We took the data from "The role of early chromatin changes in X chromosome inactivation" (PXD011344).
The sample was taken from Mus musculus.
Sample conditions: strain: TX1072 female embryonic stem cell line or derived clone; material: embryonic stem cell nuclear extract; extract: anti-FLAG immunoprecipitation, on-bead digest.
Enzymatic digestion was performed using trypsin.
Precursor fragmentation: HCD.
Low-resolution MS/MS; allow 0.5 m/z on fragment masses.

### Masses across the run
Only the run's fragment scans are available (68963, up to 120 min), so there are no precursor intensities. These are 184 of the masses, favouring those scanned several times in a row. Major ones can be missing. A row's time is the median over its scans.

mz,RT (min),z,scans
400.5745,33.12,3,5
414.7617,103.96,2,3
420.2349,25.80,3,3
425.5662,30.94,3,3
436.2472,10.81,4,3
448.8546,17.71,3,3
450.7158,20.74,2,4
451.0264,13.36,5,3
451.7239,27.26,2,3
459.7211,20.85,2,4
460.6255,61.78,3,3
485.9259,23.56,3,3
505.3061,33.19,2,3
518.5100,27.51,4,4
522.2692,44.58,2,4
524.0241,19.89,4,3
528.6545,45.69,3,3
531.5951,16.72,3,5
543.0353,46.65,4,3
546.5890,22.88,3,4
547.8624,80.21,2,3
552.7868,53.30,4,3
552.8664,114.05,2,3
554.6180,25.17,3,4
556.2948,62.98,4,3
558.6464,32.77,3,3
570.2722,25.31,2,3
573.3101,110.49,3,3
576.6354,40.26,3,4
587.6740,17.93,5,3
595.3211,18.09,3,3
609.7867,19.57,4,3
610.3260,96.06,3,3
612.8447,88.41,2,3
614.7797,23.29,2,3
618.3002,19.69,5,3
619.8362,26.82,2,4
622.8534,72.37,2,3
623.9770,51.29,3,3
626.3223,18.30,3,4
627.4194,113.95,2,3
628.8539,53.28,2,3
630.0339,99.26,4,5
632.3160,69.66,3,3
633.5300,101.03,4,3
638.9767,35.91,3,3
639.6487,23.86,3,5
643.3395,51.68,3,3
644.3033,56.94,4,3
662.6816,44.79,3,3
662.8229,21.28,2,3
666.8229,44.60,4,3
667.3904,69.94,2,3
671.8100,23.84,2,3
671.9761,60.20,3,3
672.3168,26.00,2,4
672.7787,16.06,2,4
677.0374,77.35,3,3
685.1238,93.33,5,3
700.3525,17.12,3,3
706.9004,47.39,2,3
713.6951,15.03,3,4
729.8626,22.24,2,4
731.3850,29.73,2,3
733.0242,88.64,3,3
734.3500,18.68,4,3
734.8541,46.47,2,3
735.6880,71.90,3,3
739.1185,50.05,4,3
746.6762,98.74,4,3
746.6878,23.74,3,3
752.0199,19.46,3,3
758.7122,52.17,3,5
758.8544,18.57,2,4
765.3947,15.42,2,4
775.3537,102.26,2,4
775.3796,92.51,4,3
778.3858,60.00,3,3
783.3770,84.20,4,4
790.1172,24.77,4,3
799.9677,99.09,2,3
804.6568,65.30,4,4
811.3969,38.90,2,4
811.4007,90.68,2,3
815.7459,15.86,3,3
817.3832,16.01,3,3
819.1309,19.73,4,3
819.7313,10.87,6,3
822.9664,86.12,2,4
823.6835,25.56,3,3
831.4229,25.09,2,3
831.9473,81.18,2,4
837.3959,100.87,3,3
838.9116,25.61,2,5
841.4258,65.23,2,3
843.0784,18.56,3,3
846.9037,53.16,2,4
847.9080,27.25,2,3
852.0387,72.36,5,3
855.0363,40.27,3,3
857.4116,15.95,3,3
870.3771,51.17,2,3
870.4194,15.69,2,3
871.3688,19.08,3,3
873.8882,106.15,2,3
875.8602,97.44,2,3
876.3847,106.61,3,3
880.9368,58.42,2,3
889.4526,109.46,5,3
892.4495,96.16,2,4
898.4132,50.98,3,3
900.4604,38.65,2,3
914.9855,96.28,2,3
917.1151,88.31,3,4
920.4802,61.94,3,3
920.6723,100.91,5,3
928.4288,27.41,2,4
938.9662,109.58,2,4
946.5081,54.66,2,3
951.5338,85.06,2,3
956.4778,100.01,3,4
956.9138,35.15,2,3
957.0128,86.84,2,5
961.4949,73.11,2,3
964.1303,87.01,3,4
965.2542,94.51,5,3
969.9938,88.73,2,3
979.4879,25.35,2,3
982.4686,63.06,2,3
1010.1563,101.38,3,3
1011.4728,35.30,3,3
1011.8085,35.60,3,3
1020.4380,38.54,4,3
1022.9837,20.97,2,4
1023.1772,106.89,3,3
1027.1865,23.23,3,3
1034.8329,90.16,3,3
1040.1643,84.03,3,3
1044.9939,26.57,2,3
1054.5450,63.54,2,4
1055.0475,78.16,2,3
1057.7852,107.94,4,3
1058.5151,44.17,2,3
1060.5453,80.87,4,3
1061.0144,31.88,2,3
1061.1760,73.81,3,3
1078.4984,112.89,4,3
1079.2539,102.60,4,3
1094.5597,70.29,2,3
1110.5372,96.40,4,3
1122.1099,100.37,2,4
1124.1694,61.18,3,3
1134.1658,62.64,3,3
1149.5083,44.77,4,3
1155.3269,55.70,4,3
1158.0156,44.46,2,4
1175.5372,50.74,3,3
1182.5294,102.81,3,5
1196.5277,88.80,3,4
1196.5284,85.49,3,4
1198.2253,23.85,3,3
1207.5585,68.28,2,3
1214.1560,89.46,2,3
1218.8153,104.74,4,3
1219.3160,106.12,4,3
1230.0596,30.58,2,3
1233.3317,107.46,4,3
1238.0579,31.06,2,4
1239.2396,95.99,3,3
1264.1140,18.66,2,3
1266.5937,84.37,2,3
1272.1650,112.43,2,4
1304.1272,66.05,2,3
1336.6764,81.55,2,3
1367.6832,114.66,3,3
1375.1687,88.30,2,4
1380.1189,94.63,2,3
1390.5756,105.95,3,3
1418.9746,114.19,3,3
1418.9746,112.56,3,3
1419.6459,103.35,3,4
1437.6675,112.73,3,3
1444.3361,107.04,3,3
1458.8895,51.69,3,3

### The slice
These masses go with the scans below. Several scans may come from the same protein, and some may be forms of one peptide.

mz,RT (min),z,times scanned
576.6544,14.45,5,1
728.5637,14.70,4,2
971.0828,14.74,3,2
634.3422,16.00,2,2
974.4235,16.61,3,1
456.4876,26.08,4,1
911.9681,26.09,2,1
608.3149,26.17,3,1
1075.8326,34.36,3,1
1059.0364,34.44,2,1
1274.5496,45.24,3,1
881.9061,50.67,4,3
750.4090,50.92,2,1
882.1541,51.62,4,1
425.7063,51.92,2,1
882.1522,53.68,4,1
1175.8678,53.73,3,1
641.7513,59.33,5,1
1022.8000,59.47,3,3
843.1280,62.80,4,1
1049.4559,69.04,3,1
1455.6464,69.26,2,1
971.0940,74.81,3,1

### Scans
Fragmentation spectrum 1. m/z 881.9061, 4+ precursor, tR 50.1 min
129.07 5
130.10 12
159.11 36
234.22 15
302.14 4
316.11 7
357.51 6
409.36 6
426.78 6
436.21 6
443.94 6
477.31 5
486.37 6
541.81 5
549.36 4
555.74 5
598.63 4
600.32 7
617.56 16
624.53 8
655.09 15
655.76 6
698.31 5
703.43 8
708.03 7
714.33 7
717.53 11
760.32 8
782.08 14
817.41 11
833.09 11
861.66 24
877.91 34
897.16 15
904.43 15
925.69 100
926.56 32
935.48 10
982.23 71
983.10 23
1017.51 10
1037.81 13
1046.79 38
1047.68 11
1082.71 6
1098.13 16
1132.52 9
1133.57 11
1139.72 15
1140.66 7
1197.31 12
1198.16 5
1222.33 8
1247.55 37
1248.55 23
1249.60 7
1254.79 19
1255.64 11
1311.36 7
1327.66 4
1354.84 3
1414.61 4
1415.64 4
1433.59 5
Identified fragments: [(234.22, "y2 +SK"), (477.31, "y4 +NE"), (935.48, "y8"), (1082.71, "y9 +F"), (541.81, "y9(2+)"), (1327.66, "y12 +SSA"), (1414.61, "y13 +S"), (708.03, "y13(2+)"), (833.09, "y15(2+) +HL"), (861.66, "y16(2+) +G"), (897.16, "y17(2+) +A"), (598.63, "y17(3+)"), (925.69, "y18(2+) +G"), (617.56, "y18(3+)"), (982.23, "y19(2+) +I"), (655.09, "y19(3+)"), (1046.79, "y20(2+) +E"), (1139.72, "y21(2+) +W"), (760.32, "y21(3+)"), (1197.31, "y22(2+) +D"), (1254.79, "y23(2+) +D"), (1311.36, "y24(2+) +L"), (1354.84, "y25(2+) +S"), (486.37, "b4"), (600.32, "b5 +N"), (714.33, "b6 +N"), (817.41, "b7 +C"), (409.36, "b7(2+)"), (904.43, "b8 +S"), (1017.51, "b9 +L"), (1132.52, "b10 +D"), (1247.55, "b11 +D"), (624.53, "b11(2+)"), (1433.59, "b12 +W"), (717.53, "b12(2+)"), (782.08, "b13(2+) +E"), (1222.33, "b23(2+)"), (1098.13, "b30(3+)"), (130.10, "y1-NH3"), (1037.81, "y20-H2O(2+)"), (159.11, "Imm-W"), (1248.55, "b11 isotope")]
Leading candidate: RLSENNCSLDDWEIGAGHLSSSAFNSEKNESK
Probability correct: 99%
Also possible: none

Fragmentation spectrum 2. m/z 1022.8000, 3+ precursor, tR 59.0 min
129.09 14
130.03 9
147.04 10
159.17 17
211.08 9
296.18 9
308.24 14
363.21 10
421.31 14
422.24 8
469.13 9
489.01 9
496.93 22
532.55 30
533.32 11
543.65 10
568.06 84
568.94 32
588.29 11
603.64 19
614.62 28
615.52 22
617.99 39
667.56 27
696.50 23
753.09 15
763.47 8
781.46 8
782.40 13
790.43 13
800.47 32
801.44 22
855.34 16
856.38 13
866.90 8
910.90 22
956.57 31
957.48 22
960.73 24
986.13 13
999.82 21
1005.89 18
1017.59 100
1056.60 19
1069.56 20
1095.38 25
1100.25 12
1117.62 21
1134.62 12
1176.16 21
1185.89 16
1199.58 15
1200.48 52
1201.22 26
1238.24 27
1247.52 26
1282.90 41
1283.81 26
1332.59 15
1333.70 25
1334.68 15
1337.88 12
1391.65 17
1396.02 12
Against scan 1, the neutral mass is about 458.22 Da lighter. The peaks in common include scan 1's b9 and b11. Moved by the same mass, divided by the ion's charge: that scan's y13 to 956.57 (y9 here), y19(2+) to 753.09 (y15(2+) here), y21(2+) to 910.90 (y17(2+) here).
Identified fragments: [(147.04, "y1 +K"), (363.21, "y3 +SE"), (782.40, "y7"), (956.57, "y9 +SS"), (1069.56, "y10 +L"), (1391.65, "y14"), (753.09, "y15(2+) +I"), (910.90, "y17(2+) +WE"), (1017.59, "b9"), (1247.52, "b11 +DD"), (866.90, "b15(2+)"), (999.82, "b18(2+) +AGH"), (800.47, "b7-NH3"), (129.09, "y1-H2O or a1"), (696.50, "y14(2+) or b6-H2O"), (159.17, "Imm-W"), (957.48, "y9 isotope")]
Leading candidate: RLSENNCSLDDWEIGAGHLSSSAFNSEK
Probability correct: 90%
Also possible: none

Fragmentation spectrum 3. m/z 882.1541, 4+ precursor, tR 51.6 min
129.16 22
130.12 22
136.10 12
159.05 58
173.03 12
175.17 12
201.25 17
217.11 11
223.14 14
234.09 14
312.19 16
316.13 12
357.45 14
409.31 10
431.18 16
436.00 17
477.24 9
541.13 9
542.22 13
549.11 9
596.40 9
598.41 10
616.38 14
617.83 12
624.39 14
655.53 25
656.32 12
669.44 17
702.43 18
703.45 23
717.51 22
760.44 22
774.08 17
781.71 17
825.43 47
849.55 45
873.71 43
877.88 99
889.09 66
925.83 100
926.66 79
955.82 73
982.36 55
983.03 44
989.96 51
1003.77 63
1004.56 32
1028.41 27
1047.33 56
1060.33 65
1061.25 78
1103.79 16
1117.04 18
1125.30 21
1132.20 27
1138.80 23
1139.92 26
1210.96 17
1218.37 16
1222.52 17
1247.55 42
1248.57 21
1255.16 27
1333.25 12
Identified fragments: [(234.09, "y2 +SK"), (477.24, "y4 +NE"), (542.22, "y9(2+)"), (925.83, "y18(2+)"), (617.83, "y18(3+)"), (982.36, "y19(2+) +I"), (655.53, "y19(3+)"), (1047.33, "y20(2+) +E"), (1139.92, "y21(2+) +W"), (760.44, "y21(3+)"), (1255.16, "y23(2+) +DD"), (409.31, "b7(2+)"), (1247.55, "b11"), (624.39, "b11(2+)"), (717.51, "b12(2+) +W"), (1222.52, "b23(2+)"), (217.11, "y2-NH3"), (129.16, "a1 or y1-H2O"), (877.88, "p-H2O(4+)"), (159.05, "Imm-W"), (1248.57, "b11 isotope")]
Leading candidate: RLSENNCSLDDWEIGAGHLSSSAFN[Deamidated]SEKNESK
Probability correct: 40%
Also possible: RLSENNCSLDDWEIGAGHLSSSAFNSEKN[Deamidated]ESK - 25%

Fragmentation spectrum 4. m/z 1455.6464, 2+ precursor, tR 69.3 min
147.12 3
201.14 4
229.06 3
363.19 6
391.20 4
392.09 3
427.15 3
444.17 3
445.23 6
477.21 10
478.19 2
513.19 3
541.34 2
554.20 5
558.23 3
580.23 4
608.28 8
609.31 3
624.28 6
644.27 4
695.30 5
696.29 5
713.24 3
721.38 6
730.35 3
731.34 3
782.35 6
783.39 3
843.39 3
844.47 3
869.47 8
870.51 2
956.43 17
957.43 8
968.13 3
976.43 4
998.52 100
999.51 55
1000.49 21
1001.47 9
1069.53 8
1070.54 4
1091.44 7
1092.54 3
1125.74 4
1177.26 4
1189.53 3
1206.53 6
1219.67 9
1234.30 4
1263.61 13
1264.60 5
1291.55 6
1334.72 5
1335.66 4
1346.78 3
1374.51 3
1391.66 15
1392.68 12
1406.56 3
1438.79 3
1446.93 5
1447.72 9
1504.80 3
Compared with scan 2, this peptide measures about 156.10 Da lighter. Recurring here: that scan's y1, y3, y7, y9, y10 and y14. Moved by the same mass: scan 2's b11 to 1091.44 (b10 here).
Identified fragments: [(147.12, "y1 +K"), (363.19, "y3 +SE"), (477.21, "y4 +N"), (624.28, "y5 +F"), (695.30, "y6 +A"), (782.35, "y7 +S"), (869.47, "y8 +S"), (956.43, "y9 +S"), (1069.53, "y10 +L"), (1206.53, "y11 +H"), (1263.61, "y12 +G"), (1334.72, "y13 +A"), (1391.66, "y14 +G"), (1504.80, "y15 +I"), (968.13, "y18(2+) +DWE"), (201.14, "b2 +LS"), (444.17, "b4 +EN"), (558.23, "b5 +N"), (976.43, "b9"), (1091.44, "b10 +D"), (1406.56, "b12 +WE"), (1189.53, "y11-NH3"), (427.15, "b4-NH3"), (541.34, "b5-NH3"), (644.27, "b6-NH3"), (730.35, "b7-H2O"), (843.39, "b8-H2O"), (844.47, "b8-NH3"), (478.19, "y4 isotope"), (783.39, "y7 isotope"), (870.51, "y8 isotope"), (957.43, "y9 isotope"), (1070.54, "y10 isotope"), (1092.54, "b10 isotope"), (1264.60, "y12 isotope"), (1335.66, "y13 isotope"), (1392.68, "y14 isotope")]
Leading candidate: LSENNCSLDDWEIGAGHLSSSAFNSEK
Probability correct: 99%
Also possible: none

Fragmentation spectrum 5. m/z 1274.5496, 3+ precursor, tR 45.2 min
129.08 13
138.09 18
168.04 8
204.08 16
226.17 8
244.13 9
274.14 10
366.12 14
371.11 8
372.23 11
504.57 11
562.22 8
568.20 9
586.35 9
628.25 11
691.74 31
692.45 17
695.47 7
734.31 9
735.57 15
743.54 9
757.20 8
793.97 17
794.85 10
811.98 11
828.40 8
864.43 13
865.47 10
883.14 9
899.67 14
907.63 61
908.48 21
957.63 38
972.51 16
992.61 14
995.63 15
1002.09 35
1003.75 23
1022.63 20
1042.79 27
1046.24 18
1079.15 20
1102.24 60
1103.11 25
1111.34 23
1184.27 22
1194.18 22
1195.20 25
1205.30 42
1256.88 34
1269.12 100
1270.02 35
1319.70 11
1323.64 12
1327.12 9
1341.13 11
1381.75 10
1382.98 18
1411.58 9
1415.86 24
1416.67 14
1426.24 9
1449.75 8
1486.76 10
Identified fragments: [(907.63, "y8"), (1381.75, "y12"), (691.74, "y12(2+)"), (1079.15, "y19(2+)"), (1194.18, "y21(2+) +DD"), (371.11, "b4"), (586.35, "b6 +KS"), (864.43, "b8 +YD"), (992.61, "b9 +K"), (1319.70, "b12 +PMV"), (1102.24, "y29-H2O(3+)"), (908.48, "y8 isotope")]
Leading candidate: AAIDKSYDKPMVDDDDEGMETLEEDTEESSRSGR picked at isotope +1
Probability correct: 90%
Also possible: none

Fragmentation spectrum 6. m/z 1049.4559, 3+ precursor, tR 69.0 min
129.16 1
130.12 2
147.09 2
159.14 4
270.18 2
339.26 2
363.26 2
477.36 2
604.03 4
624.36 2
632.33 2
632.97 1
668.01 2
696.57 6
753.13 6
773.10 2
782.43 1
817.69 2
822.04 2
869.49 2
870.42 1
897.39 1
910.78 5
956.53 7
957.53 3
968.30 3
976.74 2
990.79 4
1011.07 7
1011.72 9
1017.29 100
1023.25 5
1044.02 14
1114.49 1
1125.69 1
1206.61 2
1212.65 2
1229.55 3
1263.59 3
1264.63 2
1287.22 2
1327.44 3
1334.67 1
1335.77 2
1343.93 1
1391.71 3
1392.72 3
Relative to scan 2, this peptide measures about 79.97 Da heavier. The peaks in common include that scan's y9, y14, y15(2+) and y17(2+). Moved by the same mass: that scan's b11 to 1327.44.
Identified fragments: [(956.53, "y9"), (604.03, "y11(2+) +HL"), (1263.59, "y12 +G"), (632.33, "y12(2+)"), (1391.71, "y14 +GA"), (753.13, "y15(2+) +I"), (910.78, "y17(2+) +WE"), (270.18, "b2 +RL"), (897.39, "b7"), (1212.65, "b10 +SLD"), (1327.44, "b11 +D"), (130.12, "y1-NH3"), (339.26, "b3-H3PO4"), (1229.55, "b11-H3PO4"), (773.10, "b13-H3PO4(2+)"), (990.79, "b18-H3PO4(2+)"), (1017.29, "p-H3PO4(3+)"), (159.14, "Imm-W"), (957.53, "y9 isotope"), (1264.63, "y12 isotope")]
Leading candidate: RLS[Phospho]ENNCSLDDWEIGAGHLSSSAFNSEK
Probability correct: 85%
Also possible: RLSENNCS[Phospho]LDDWEIGAGHLSSSAFNSEK - 10%

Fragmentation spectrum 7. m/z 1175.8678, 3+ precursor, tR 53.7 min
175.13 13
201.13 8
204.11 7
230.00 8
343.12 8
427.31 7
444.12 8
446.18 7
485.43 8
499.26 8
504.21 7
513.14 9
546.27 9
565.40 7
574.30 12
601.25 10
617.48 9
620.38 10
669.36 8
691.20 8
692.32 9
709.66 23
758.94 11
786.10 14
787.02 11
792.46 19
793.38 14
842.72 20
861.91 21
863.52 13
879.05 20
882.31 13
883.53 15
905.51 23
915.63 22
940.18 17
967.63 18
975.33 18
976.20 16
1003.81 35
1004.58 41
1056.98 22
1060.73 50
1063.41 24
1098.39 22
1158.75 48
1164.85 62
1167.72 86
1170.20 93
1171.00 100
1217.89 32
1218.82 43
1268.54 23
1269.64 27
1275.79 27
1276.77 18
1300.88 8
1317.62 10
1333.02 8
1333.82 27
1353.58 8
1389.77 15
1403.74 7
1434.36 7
Relative to scan 4, this peptide measures about 615.30 Da heavier. Recurring here: scan 4's b2 and b4. Moved by the same mass, divided by the ion's charge: scan 4's y18(2+) to 1275.79 (y23(2+) here).
Identified fragments: [(175.13, "y1 +R"), (446.18, "y7(2+)"), (620.38, "y10(2+) +FNS"), (940.18, "y17(2+)"), (975.33, "y18(2+) +A"), (1003.81, "y19(2+) +G"), (1060.73, "y20(2+) +I"), (1275.79, "y23(2+) +DWE"), (1333.02, "y24(2+) +D"), (1389.77, "y25(2+) +L"), (201.13, "b2 +LS"), (444.12, "b4 +EN"), (427.31, "b4-NH3"), (1063.41, "a10"), (1217.89, "b23(2+) or y22(2+)"), (1170.20, "p-H2O(3+)")]
Leading candidate: LSENNCSLDDWEIGAGHLSSSAFNSEKN[Deamidated]ESKR
Probability correct: 55%
Also possible: LSENNCSLDDWEIGAGHLSSSAFN[Deamidated]SEKNESKR - 20%

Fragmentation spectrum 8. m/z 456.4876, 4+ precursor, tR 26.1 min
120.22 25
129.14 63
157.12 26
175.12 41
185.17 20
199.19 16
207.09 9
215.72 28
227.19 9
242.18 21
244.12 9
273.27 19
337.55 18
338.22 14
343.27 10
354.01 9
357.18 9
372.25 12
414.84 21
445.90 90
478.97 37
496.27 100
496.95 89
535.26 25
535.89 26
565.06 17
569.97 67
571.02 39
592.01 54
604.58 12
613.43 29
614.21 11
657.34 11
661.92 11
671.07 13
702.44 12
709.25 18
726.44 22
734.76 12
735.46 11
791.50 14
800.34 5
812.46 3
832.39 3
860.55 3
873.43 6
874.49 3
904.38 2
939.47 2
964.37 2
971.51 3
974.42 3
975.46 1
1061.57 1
Identified fragments: [(175.12, "y1 +R"), (215.72, "y3(2+) +RV"), (273.27, "y4(2+) +D"), (445.90, "y7(2+) +SEE"), (496.27, "y8(2+) +T"), (569.97, "y9(2+) +F"), (613.43, "y10(2+) +S"), (671.07, "y11(2+) +D"), (734.76, "y12(2+) +Q"), (791.50, "y13(2+) +I"), (242.18, "b2 +IK"), (343.27, "b6(2+)"), (832.39, "b7 +F"), (157.12, "y1-H2O"), (873.43, "y7-NH3"), (974.42, "y8-NH3"), (661.92, "y11-H2O(2+)"), (657.34, "y5-NH3 or a6"), (120.22, "Imm-F"), (874.49, "y7-NH3 isotope"), (975.46, "y8-NH3 isotope")]
Leading candidate: IKIQDSFTSEEDRVR
Probability correct: 99%
Also possible: none

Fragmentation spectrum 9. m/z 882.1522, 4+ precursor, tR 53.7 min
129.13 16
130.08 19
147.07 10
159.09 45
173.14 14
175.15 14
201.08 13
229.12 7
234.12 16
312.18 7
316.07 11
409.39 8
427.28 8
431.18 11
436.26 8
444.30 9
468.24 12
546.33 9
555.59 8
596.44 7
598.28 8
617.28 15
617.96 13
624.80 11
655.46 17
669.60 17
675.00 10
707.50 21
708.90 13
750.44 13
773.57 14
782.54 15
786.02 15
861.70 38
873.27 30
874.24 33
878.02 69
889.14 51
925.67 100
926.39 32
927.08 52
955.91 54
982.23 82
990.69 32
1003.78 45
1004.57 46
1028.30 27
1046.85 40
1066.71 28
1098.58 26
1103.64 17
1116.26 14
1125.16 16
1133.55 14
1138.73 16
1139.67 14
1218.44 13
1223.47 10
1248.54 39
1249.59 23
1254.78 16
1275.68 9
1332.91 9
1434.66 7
Identified fragments: [(147.07, "y1 +K"), (234.12, "y2 +S"), (861.70, "y16(2+)"), (598.28, "y17(3+) +A"), (925.67, "y18(2+) +G"), (982.23, "y19(2+) +I"), (1046.85, "y20(2+) +E"), (1254.78, "y23(2+) +DDW"), (1133.55, "b10"), (1248.54, "b11 +D"), (624.80, "b11(2+)"), (1434.66, "b12 +W"), (782.54, "b13(2+) +E"), (130.08, "y1-NH3"), (1223.47, "y11-NH3"), (129.13, "a1 or y1-H2O"), (468.24, "b4-H2O or y8(2+)"), (878.02, "p-H2O(4+)"), (159.09, "Imm-W"), (1249.59, "b11 isotope")]
Leading candidate: RLSEN[Deamidated]NCSLDDWEIGAGHLSSSAFNSEKNESK
Probability correct: 20%
Also possible: RLSENN[Deamidated]CSLDDWEIGAGHLSSSAFNSEKNESK - 20%

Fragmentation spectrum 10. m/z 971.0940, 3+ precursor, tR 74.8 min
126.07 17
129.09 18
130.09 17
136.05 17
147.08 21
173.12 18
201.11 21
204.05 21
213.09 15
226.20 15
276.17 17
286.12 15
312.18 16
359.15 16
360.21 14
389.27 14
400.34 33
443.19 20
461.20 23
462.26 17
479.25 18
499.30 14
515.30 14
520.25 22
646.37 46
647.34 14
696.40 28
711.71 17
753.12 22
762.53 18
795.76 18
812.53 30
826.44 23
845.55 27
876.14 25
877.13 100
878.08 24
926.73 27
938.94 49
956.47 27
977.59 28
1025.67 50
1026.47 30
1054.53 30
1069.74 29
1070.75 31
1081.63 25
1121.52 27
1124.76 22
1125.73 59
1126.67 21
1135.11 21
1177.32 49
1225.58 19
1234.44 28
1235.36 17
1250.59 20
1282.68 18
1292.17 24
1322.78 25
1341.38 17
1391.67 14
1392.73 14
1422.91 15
Compared with scan 4, the neutral mass is about 0.98 Da heavier. Recurring here: that scan's b2, y1, y9, y10 and y14.
Identified fragments: [(147.08, "y1 +K"), (276.17, "y2 +E"), (956.47, "y9"), (1069.74, "y10 +L"), (1391.67, "y14"), (696.40, "y14(2+)"), (753.12, "y15(2+) +I"), (1025.67, "y19(2+)"), (1125.73, "y21(2+) +SL"), (1177.32, "y22(2+) +C"), (201.11, "b2 +LS"), (977.59, "b9"), (845.55, "b8-NH3"), (1392.73, "y14 isotope")]
Leading candidate: LSENN[Deamidated]CSLDDWEIGAGHLSSSAFNSEK
Probability correct: 50%
Also possible: LSEN[Deamidated]NCSLDDWEIGAGHLSSSAFNSEK - 30%; LSENNCSLDDWEIGAGHLSSSAFN[Deamidated]SEK - 10%

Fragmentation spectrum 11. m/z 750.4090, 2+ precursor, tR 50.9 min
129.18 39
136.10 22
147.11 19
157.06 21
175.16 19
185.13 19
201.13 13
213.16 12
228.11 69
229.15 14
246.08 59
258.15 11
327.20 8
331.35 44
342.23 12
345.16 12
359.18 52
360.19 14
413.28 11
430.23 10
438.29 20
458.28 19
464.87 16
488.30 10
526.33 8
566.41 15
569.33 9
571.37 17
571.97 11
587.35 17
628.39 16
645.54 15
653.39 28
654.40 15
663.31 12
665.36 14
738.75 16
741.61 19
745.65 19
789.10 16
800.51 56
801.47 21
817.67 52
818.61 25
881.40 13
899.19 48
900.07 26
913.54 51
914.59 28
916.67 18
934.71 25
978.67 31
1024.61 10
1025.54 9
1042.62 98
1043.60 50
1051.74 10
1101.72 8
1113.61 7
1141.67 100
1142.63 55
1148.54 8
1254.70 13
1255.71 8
Identified fragments: [(438.29, "y3 +YQK"), (566.41, "y4 +K"), (653.39, "y5 +S"), (800.51, "y6 +F"), (913.54, "y7 +I"), (1042.62, "y8 +E"), (1141.67, "y9 +V"), (571.37, "y9(2+)"), (1254.70, "y10 +I"), (175.16, "b2 +SS"), (246.08, "b3 +A"), (359.18, "b4 +I"), (458.28, "b5 +V"), (587.35, "b6 +E"), (129.18, "y1-H2O"), (258.15, "y2-NH3"), (1024.61, "y8-H2O"), (157.06, "b2-H2O"), (228.11, "b3-H2O"), (569.33, "b6-H2O"), (430.23, "a5"), (147.11, "y1 or a2"), (741.61, "p-H2O(2+)"), (136.10, "Imm-Y"), (360.19, "b4 isotope"), (654.40, "y5 isotope"), (801.47, "y6 isotope"), (914.59, "y7 isotope"), (1043.60, "y8 isotope"), (1142.63, "y9 isotope"), (1255.71, "y10 isotope")]
Leading candidate: SSAIVEIFSKYQK
Probability correct: 99%
Also possible: none

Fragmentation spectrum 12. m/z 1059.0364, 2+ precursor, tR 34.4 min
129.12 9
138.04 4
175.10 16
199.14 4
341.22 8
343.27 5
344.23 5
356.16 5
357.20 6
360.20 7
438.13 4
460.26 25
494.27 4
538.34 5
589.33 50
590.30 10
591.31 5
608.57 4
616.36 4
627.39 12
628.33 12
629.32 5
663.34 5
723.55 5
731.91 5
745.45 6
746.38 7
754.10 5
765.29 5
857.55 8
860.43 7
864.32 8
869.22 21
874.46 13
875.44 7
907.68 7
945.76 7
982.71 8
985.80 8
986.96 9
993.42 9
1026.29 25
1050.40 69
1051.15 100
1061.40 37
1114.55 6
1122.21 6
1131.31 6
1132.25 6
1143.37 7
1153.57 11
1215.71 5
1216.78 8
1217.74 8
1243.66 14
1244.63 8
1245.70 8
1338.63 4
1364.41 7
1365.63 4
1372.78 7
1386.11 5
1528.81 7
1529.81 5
Identified fragments: [(175.10, "y1 +R"), (460.26, "y4 +SPT"), (589.33, "y5 +E"), (874.46, "y8 +GLD"), (357.20, "b3 +RIS"), (494.27, "b4 +H"), (857.55, "b7 +SLY"), (1114.55, "b10 +SGI"), (1243.66, "b11 +E"), (1528.81, "b14 +GLD"), (356.16, "y3-NH3"), (129.12, "a1"), (1215.71, "a11"), (1050.40, "p-H2O(2+)"), (590.30, "y5 isotope"), (875.44, "y8 isotope"), (1244.63, "b11 isotope"), (1529.81, "b14 isotope")]
Leading candidate: RISHSLYSGIEGLDESPTR
Probability correct: 90%
Also possible: none

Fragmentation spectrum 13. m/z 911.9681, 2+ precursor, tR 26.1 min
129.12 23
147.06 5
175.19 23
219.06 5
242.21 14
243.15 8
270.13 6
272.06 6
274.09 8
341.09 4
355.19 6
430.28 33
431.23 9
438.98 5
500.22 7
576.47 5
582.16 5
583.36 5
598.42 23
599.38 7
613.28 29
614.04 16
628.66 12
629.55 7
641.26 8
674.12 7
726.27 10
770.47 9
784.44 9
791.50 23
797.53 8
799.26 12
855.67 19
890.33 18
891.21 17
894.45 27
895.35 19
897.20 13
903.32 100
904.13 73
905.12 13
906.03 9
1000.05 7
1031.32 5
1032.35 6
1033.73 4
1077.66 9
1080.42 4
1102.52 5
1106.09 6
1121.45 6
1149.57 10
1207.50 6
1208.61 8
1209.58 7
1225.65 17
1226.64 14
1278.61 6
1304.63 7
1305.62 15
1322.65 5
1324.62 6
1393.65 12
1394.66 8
Same neutral mass as scan 8, at another charge and at about the same time. Recurring here: scan 8's b2, y1, y10(2+) and y13(2+).
Identified fragments: [(175.19, "y1 +R"), (274.09, "y2 +V"), (430.28, "y3 +R"), (890.33, "y7"), (1225.65, "y10 +SFT"), (613.28, "y10(2+)"), (791.50, "y13(2+) +IQD"), (855.67, "y14(2+) +K"), (242.21, "b2 +IK"), (355.19, "b3 +I"), (598.42, "b5 +QD"), (1149.57, "b10"), (1278.61, "b11 +E"), (1393.65, "b12 +D"), (1207.50, "y10-H2O"), (1208.61, "y10-NH3"), (1322.65, "y11-H2O"), (903.32, "p-H2O(2+)"), (431.23, "y3 isotope"), (599.38, "b5 isotope"), (1209.58, "y10-NH3 isotope"), (1226.64, "y10 isotope"), (1394.66, "b12 isotope")]
Leading candidate: IKIQDSFTSEEDRVR
Probability correct: 99%
Also possible: none

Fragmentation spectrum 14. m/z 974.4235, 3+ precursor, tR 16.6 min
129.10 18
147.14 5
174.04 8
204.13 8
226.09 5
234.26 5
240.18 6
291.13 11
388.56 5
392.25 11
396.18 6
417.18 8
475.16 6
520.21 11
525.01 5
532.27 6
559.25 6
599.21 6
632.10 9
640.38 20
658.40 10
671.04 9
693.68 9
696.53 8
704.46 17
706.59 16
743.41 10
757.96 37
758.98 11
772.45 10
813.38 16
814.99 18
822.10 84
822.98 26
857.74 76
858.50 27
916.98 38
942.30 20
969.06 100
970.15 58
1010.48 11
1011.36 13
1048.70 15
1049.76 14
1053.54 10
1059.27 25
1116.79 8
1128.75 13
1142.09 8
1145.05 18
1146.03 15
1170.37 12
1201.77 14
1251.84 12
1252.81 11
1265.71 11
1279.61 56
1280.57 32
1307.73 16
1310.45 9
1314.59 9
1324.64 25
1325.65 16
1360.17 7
Identified fragments: [(147.14, "y1 +K"), (204.13, "y2 +G"), (291.13, "y3 +S"), (392.25, "y4 +T"), (1053.54, "y10"), (1279.61, "y12 +PE"), (640.38, "y12(2+)"), (704.46, "y13(2+) +K"), (1059.27, "y19(2+)"), (706.59, "y19(3+)"), (1116.79, "y20(2+) +D"), (1145.05, "y21(2+) +G"), (1201.77, "y22(2+) +L"), (1310.45, "y24(2+) +NC"), (916.98, "y25(3+) +E"), (174.04, "b1 +[Acetyl]-M"), (417.18, "b3 +EN"), (520.21, "b4 +C"), (525.01, "b9(2+)"), (1314.59, "b11 +HE"), (693.68, "b12(2+) +A"), (757.96, "b13(2+) +E"), (822.10, "b14(2+) +K"), (1265.71, "b22(2+)"), (129.10, "y1-H2O"), (1280.57, "y12 isotope")]
Leading candidate: [Acetyl]-MENCLGDSRHEAEKPETSENTETSGK
Probability correct: 99%
Also possible: none

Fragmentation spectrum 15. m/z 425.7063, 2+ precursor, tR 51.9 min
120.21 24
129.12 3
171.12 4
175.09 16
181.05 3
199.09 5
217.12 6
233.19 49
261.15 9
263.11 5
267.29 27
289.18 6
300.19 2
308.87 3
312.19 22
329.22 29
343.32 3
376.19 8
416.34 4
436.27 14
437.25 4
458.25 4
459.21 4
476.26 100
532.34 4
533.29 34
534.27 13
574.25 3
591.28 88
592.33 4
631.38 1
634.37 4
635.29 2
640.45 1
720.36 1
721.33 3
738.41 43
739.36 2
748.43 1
Identified fragments: [(175.09, "y1 +R"), (289.18, "y2 +N"), (436.27, "y3 +F"), (533.29, "y4 +P"), (267.29, "y4(2+)"), (634.37, "y5 +T"), (721.33, "y6 +S"), (217.12, "b2 +ES"), (199.09, "b2-H2O"), (300.19, "b3-H2O"), (120.21, "Imm-F"), (437.25, "y3 isotope"), (534.27, "y4 isotope")]
Leading candidate: ESTPFNR
Probability correct: 99%
Also possible: none

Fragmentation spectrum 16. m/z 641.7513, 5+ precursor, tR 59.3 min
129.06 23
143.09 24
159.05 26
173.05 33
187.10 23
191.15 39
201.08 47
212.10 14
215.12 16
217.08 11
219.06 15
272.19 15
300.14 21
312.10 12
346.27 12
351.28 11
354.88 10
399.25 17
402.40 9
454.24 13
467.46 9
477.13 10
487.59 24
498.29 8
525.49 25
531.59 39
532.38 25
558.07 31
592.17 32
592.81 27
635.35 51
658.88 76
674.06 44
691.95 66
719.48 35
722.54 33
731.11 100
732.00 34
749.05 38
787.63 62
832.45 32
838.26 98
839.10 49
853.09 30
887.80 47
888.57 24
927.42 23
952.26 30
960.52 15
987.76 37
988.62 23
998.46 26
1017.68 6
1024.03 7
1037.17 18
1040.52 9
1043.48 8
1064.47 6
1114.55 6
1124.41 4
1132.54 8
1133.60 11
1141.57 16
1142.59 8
Identified fragments: [(272.19, "y2 +PR"), (525.49, "y4 +PR"), (674.06, "y11(2+)"), (731.11, "y12(2+) +N"), (787.63, "y13(2+) +L"), (838.26, "y14(2+) +T"), (887.80, "y15(2+) +V"), (592.17, "y15(3+)"), (952.26, "y16(2+) +E"), (635.35, "y16(3+)"), (987.76, "y17(2+) +A"), (658.88, "y17(3+)"), (1037.17, "y18(2+) +V"), (691.95, "y18(3+)"), (719.48, "b7"), (832.45, "b8 +L"), (960.52, "b9 +Q"), (1132.54, "b11 +TA"), (1043.48, "b10-H2O")]
Leading candidate: KSSSLESLQTAVAEVTLNGNIPFHRPRPR
Probability correct: 99%
Also possible: none

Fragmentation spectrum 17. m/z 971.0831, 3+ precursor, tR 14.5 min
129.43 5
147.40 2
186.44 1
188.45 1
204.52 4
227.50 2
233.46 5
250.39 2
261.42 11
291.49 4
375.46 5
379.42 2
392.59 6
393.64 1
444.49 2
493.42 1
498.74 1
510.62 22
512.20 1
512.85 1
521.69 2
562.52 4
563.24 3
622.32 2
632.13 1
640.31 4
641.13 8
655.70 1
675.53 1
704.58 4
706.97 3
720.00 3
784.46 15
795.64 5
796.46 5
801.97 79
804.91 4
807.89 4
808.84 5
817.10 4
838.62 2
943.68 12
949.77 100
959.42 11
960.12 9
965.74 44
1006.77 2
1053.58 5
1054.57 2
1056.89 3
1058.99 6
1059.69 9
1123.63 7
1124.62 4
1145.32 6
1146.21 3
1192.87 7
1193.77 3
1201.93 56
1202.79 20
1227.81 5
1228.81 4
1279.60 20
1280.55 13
Identified fragments: [(204.52, "y2 +GK"), (291.49, "y3 +S"), (392.59, "y4 +T"), (1053.58, "y10"), (1279.60, "y12 +PE"), (704.58, "y13(2+) +K"), (1145.32, "y21(2+)"), (1201.93, "y22(2+) +L"), (261.42, "b2 +ME"), (510.62, "b4 +NC[Dioxidation]"), (817.10, "b14(2+)"), (129.43, "y1-H2O"), (1006.77, "y18-H2O(2+)"), (1192.87, "y22-H2O(2+)"), (233.46, "a2"), (393.64, "y4 isotope"), (1054.57, "y10 isotope"), (1280.55, "y12 isotope")]
Leading candidate: MENC[Dioxidation]LGDSRHEAEKPETSENTETSGK
Probability correct: 40%
Also possible: none

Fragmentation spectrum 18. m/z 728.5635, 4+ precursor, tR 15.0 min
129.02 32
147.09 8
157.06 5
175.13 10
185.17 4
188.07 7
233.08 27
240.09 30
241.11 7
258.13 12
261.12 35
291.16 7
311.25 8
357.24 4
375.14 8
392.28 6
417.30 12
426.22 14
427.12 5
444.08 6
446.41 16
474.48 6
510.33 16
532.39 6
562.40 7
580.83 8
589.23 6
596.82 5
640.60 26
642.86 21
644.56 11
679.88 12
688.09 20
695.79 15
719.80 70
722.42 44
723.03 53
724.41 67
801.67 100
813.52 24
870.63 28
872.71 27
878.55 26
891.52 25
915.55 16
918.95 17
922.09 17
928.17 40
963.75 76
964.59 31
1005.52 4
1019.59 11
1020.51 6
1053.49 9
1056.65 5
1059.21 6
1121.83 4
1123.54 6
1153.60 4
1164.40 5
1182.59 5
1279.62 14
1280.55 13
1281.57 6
Identified fragments: [(147.09, "y1 +K"), (291.16, "y3 +SG"), (392.28, "y4 +T"), (1053.49, "y10"), (1182.59, "y11 +E"), (1279.62, "y12 +P"), (640.60, "y12(2+)"), (1059.21, "y19(2+)"), (801.67, "y22(3+) +LGD"), (261.12, "b2 +ME"), (510.33, "b4 +NC[Dioxidation]"), (129.02, "y1-H2O"), (1164.40, "y11-H2O"), (357.24, "b3-H2O"), (233.08, "a2"), (695.79, "y13-NH3(2+) or y13-H2O(2+)"), (724.41, "p-H2O(4+)"), (1280.55, "y12 isotope")]
Leading candidate: MENC[Dioxidation]LGDSRHEAEKPETSENTETSGK
Probability correct: 40%
Also possible: none

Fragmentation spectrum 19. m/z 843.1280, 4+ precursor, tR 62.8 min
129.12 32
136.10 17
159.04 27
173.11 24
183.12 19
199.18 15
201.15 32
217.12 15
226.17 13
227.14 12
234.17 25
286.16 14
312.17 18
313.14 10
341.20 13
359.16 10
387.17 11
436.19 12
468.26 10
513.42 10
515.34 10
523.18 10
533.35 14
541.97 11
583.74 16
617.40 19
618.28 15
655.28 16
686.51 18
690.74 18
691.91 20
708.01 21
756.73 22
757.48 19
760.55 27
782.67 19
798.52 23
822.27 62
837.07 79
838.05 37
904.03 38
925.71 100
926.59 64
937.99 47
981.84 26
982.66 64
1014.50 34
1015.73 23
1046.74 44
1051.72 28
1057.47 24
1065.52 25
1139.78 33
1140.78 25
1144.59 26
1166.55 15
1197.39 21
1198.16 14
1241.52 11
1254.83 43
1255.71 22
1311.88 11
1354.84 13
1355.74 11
Against scan 1, this peptide measures about 155.11 Da lighter. Recurring here: scan 1's y2, y18(2+), y19(2+), y21(2+), y22(2+) and y23(2+).
Identified fragments: [(234.17, "y2 +SK"), (822.27, "y7"), (1241.52, "y11"), (925.71, "y18(2+)"), (982.66, "y19(2+) +I"), (1139.78, "y21(2+) +WE"), (1197.39, "y22(2+) +D"), (1254.83, "y23(2+) +D"), (837.07, "y23(3+)"), (1311.88, "y24(2+) +L"), (904.03, "y25(3+) +S"), (1014.50, "y28(3+) +NNC"), (1057.47, "y29(3+) +E"), (201.15, "b2 +LS"), (129.12, "y1-H2O"), (217.12, "y2-NH3"), (183.12, "b2-H2O"), (312.17, "b3-H2O"), (173.11, "a2"), (760.55, "y21(3+) or b13(2+)"), (159.04, "Imm-W")]
Leading candidate: LSENNCSLDDWEIGAGHLSSSAFNSEKN[Deamidated]ESK
Probability correct: 65%
Also possible: LSENNCSLDDWEIGAGHLSSSAFN[Deamidated]SEKNESK - 5%; LSENNCSLDDWEIGAGHLSSSAFNSEKNESK picked at isotope +1 - 5%

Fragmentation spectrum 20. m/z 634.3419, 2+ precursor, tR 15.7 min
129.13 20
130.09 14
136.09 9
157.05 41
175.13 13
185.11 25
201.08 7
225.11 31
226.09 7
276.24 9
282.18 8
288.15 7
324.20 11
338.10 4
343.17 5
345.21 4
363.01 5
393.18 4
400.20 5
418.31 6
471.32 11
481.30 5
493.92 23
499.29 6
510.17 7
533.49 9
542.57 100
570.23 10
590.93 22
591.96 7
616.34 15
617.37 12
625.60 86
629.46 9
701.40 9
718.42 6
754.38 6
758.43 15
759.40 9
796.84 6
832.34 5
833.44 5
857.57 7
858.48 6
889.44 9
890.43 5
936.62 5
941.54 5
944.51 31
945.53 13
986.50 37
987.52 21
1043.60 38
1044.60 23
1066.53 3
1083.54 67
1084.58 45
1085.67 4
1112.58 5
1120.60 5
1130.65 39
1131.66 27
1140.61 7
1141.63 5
Identified fragments: [(175.13, "y1 +R"), (629.46, "y5"), (758.43, "y6 +E"), (857.57, "y7 +V"), (944.51, "y8 +S"), (1043.60, "y9 +V"), (1130.65, "y10 +S"), (225.11, "b2 +HS"), (324.20, "b3 +V"), (510.17, "b5 +SV"), (157.05, "y1-H2O"), (1112.58, "y10-H2O"), (393.18, "b4-H2O"), (625.60, "p-H2O(2+)"), (759.40, "y6 isotope"), (945.53, "y8 isotope"), (1044.60, "y9 isotope"), (1131.66, "y10 isotope")]
Leading candidate: HSVSVEVQVQR
Probability correct: 99%
Also possible: none

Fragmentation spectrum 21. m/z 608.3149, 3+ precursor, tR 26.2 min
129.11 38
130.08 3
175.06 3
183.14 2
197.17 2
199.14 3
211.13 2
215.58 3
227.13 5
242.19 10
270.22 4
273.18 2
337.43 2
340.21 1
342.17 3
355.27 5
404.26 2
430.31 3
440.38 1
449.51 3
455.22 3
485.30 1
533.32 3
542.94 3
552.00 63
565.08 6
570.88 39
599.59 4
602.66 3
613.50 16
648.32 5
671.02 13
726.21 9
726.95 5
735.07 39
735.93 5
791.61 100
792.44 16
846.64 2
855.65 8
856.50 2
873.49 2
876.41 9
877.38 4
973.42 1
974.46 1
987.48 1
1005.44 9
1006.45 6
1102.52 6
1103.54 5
Same neutral mass as scan 13, in a different charge state and at about the same time. The peaks in common include scan 13's b2, b3, y1, y3, y10(2+), y13(2+) and y14(2+).
Identified fragments: [(175.06, "y1 +R"), (430.31, "y3 +RV"), (215.58, "y3(2+)"), (273.18, "y4(2+) +D"), (613.50, "y10(2+)"), (671.02, "y11(2+) +D"), (735.07, "y12(2+) +Q"), (791.61, "y13(2+) +I"), (855.65, "y14(2+) +K"), (570.88, "y14(3+)"), (242.19, "b2 +IK"), (355.27, "b3 +I"), (726.21, "y12-H2O(2+) or y12-NH3(2+)")]
Leading candidate: IKIQDSFTSEEDRVR
Probability correct: 99%
Also possible: none

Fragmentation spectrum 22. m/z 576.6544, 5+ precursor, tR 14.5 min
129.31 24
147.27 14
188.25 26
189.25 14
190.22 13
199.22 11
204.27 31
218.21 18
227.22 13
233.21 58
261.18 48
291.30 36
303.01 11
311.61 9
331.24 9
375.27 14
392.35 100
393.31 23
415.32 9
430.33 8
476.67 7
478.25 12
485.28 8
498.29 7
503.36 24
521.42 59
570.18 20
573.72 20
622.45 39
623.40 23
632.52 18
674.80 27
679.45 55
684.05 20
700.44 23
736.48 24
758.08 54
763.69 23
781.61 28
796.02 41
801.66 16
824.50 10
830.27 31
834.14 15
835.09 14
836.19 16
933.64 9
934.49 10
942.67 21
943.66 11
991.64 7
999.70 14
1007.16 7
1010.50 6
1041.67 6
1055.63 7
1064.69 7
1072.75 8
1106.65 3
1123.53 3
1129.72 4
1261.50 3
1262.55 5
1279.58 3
Against scan 14, the neutral mass is about 42.01 Da lighter. Shared peaks include scan 14's y1, y2, y3, y4 and y12. Shifted by that mass: scan 14's b3 to 375.27, b4 to 478.25.
Identified fragments: [(147.27, "y1 +K"), (204.27, "y2 +G"), (291.30, "y3 +S"), (392.35, "y4 +T"), (521.42, "y5 +E"), (622.45, "y6 +T"), (736.48, "y7 +N"), (1279.58, "y12"), (836.19, "y23(3+)"), (261.18, "b2 +ME"), (375.27, "b3 +N"), (478.25, "b4 +C"), (1072.75, "b19(2+)"), (1129.72, "b20(2+) +N"), (830.27, "b22(3+) +TE"), (129.31, "y1-H2O"), (503.36, "y5-H2O"), (934.49, "y9-H2O"), (233.21, "a2"), (393.31, "y4 isotope")]
Leading candidate: MENCLGDSRHEAEKPETSENTETSGK
Probability correct: 99%
Also possible: none

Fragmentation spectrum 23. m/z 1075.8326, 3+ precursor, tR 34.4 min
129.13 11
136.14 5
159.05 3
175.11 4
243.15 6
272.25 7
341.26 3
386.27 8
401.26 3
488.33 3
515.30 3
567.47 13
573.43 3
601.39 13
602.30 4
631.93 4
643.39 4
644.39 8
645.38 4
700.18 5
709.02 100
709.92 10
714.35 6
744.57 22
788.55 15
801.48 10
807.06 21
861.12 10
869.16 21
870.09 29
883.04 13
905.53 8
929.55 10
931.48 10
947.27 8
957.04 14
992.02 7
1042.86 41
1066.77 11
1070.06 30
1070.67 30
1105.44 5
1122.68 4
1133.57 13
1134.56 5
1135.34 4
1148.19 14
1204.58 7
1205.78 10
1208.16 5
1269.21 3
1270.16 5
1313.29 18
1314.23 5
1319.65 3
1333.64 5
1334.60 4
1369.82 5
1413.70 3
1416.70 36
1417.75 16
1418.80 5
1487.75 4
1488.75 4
Identified fragments: [(175.11, "y1 +R"), (272.25, "y2 +P"), (386.27, "y3 +N"), (515.30, "y4 +E"), (643.39, "y5 +K"), (714.35, "y6 +A"), (801.48, "y7 +S"), (929.55, "y8 +Q"), (1133.57, "y10 +GF"), (567.47, "y10(2+)"), (1319.65, "y12 +GE"), (1416.70, "y13 +P"), (709.02, "y13(2+)"), (1487.75, "y14 +A"), (744.57, "y14(2+)"), (883.04, "y16(2+) +NY"), (1148.19, "y20(2+)"), (1205.78, "y21(2+) +D"), (1313.29, "y23(2+) +SQ"), (1369.82, "y24(2+) +I"), (243.15, "b2 +KN"), (401.26, "b4 +AS"), (488.33, "b5 +S"), (601.39, "b6 +I"), (931.48, "b9 +SQD"), (1204.58, "b11 +SW"), (1333.64, "b12 +E"), (788.55, "b14(2+) +QN"), (870.09, "b15(2+) +Y"), (905.53, "b16(2+) +A"), (861.12, "b15-H2O(2+)"), (1066.77, "b20-H2O(2+)"), (573.43, "a6"), (1070.06, "p-H2O(3+)"), (136.14, "Imm-Y"), (159.05, "Imm-W"), (602.30, "b6 isotope"), (1134.56, "y10 isotope"), (1334.60, "b12 isotope"), (1417.75, "y13 isotope"), (1488.75, "y14 isotope")]
Leading candidate: KNASSISQDSWEQNYAPGEGFQSAKENPR
Probability correct: 99%
Also possible: none

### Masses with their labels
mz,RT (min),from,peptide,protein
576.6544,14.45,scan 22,MENCLGDSRHEAEKPETSENTETSGK,Lima1
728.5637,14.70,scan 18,MENC[Dioxidation]LGDSRHEAEKPETSENTETSGK (only a guess),"Lima1, if the peptide is right"
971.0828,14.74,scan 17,MENC[Dioxidation]LGDSRHEAEKPETSENTETSGK (only a guess),"Lima1, if the peptide is right"
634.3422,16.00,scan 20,HSVSVEVQVQR,Pard3
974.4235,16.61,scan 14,[Acetyl]-MENCLGDSRHEAEKPETSENTETSGK,Lima1
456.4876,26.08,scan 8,IKIQDSFTSEEDRVR,Pard3
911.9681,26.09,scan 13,IKIQDSFTSEEDRVR,Pard3
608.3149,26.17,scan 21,IKIQDSFTSEEDRVR,Pard3
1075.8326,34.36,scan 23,KNASSISQDSWEQNYAPGEGFQSAKENPR,Pard3
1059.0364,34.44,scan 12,RISHSLYSGIEGLDESPTR,Pard3
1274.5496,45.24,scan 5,AAIDKSYDKPMVDDDDEGMETLEEDTEESSRSGR picked at isotope +1,Pard3
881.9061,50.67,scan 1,RLSENNCSLDDWEIGAGHLSSSAFNSEKNESK,Lima1
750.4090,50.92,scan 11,SSAIVEIFSKYQK,Lima1
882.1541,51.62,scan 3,RLSENNCSLDDWEIGAGHLSSSAFN[Deamidated]SEKNESK (only a guess),"Lima1, if the peptide is right"
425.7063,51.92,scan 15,ESTPFNR,Lima1
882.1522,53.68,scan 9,RLSEN[Deamidated]NCSLDDWEIGAGHLSSSAFNSEKNESK (only a guess),"Lima1, if the peptide is right"
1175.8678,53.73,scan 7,LSENNCSLDDWEIGAGHLSSSAFNSEKN[Deamidated]ESKR (uncertain),"Lima1, if the peptide is right"
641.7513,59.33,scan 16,KSSSLESLQTAVAEVTLNGNIPFHRPRPR,Pard3
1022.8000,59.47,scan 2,RLSENNCSLDDWEIGAGHLSSSAFNSEK,Lima1
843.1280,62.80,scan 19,LSENNCSLDDWEIGAGHLSSSAFNSEKN[Deamidated]ESK (uncertain),"Lima1, if the peptide is right"
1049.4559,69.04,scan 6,RLS[Phospho]ENNCSLDDWEIGAGHLSSSAFNSEK (site uncertain),Lima1
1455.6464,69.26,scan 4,LSENNCSLDDWEIGAGHLSSSAFNSEK,Lima1
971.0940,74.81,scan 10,LSENN[Deamidated]CSLDDWEIGAGHLSSSAFNSEK (site uncertain),Lima1

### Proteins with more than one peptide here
- Scans 1, 2, 4, 6, 10, 11, 14, 15 and 22: 6 peptides of LIM domain and actin-binding protein 1 (Lima1, Q9ERG0). These scans cover residues 2-8, 31-43, 161-186 and 223-254 of its 753 residues. Scans 3, 7, 9, 17, 18 and 19 may belong here too.
- Scans 5, 8, 12, 13, 16, 20, 21 and 23: 6 peptides of Partitioning defective 3 homolog (Pard3, Q99NH2). These scans cover residues 713-731, 882-910, 923-956, 1037-1051, 1189-1199 and 1224-1252 of its 1333 residues.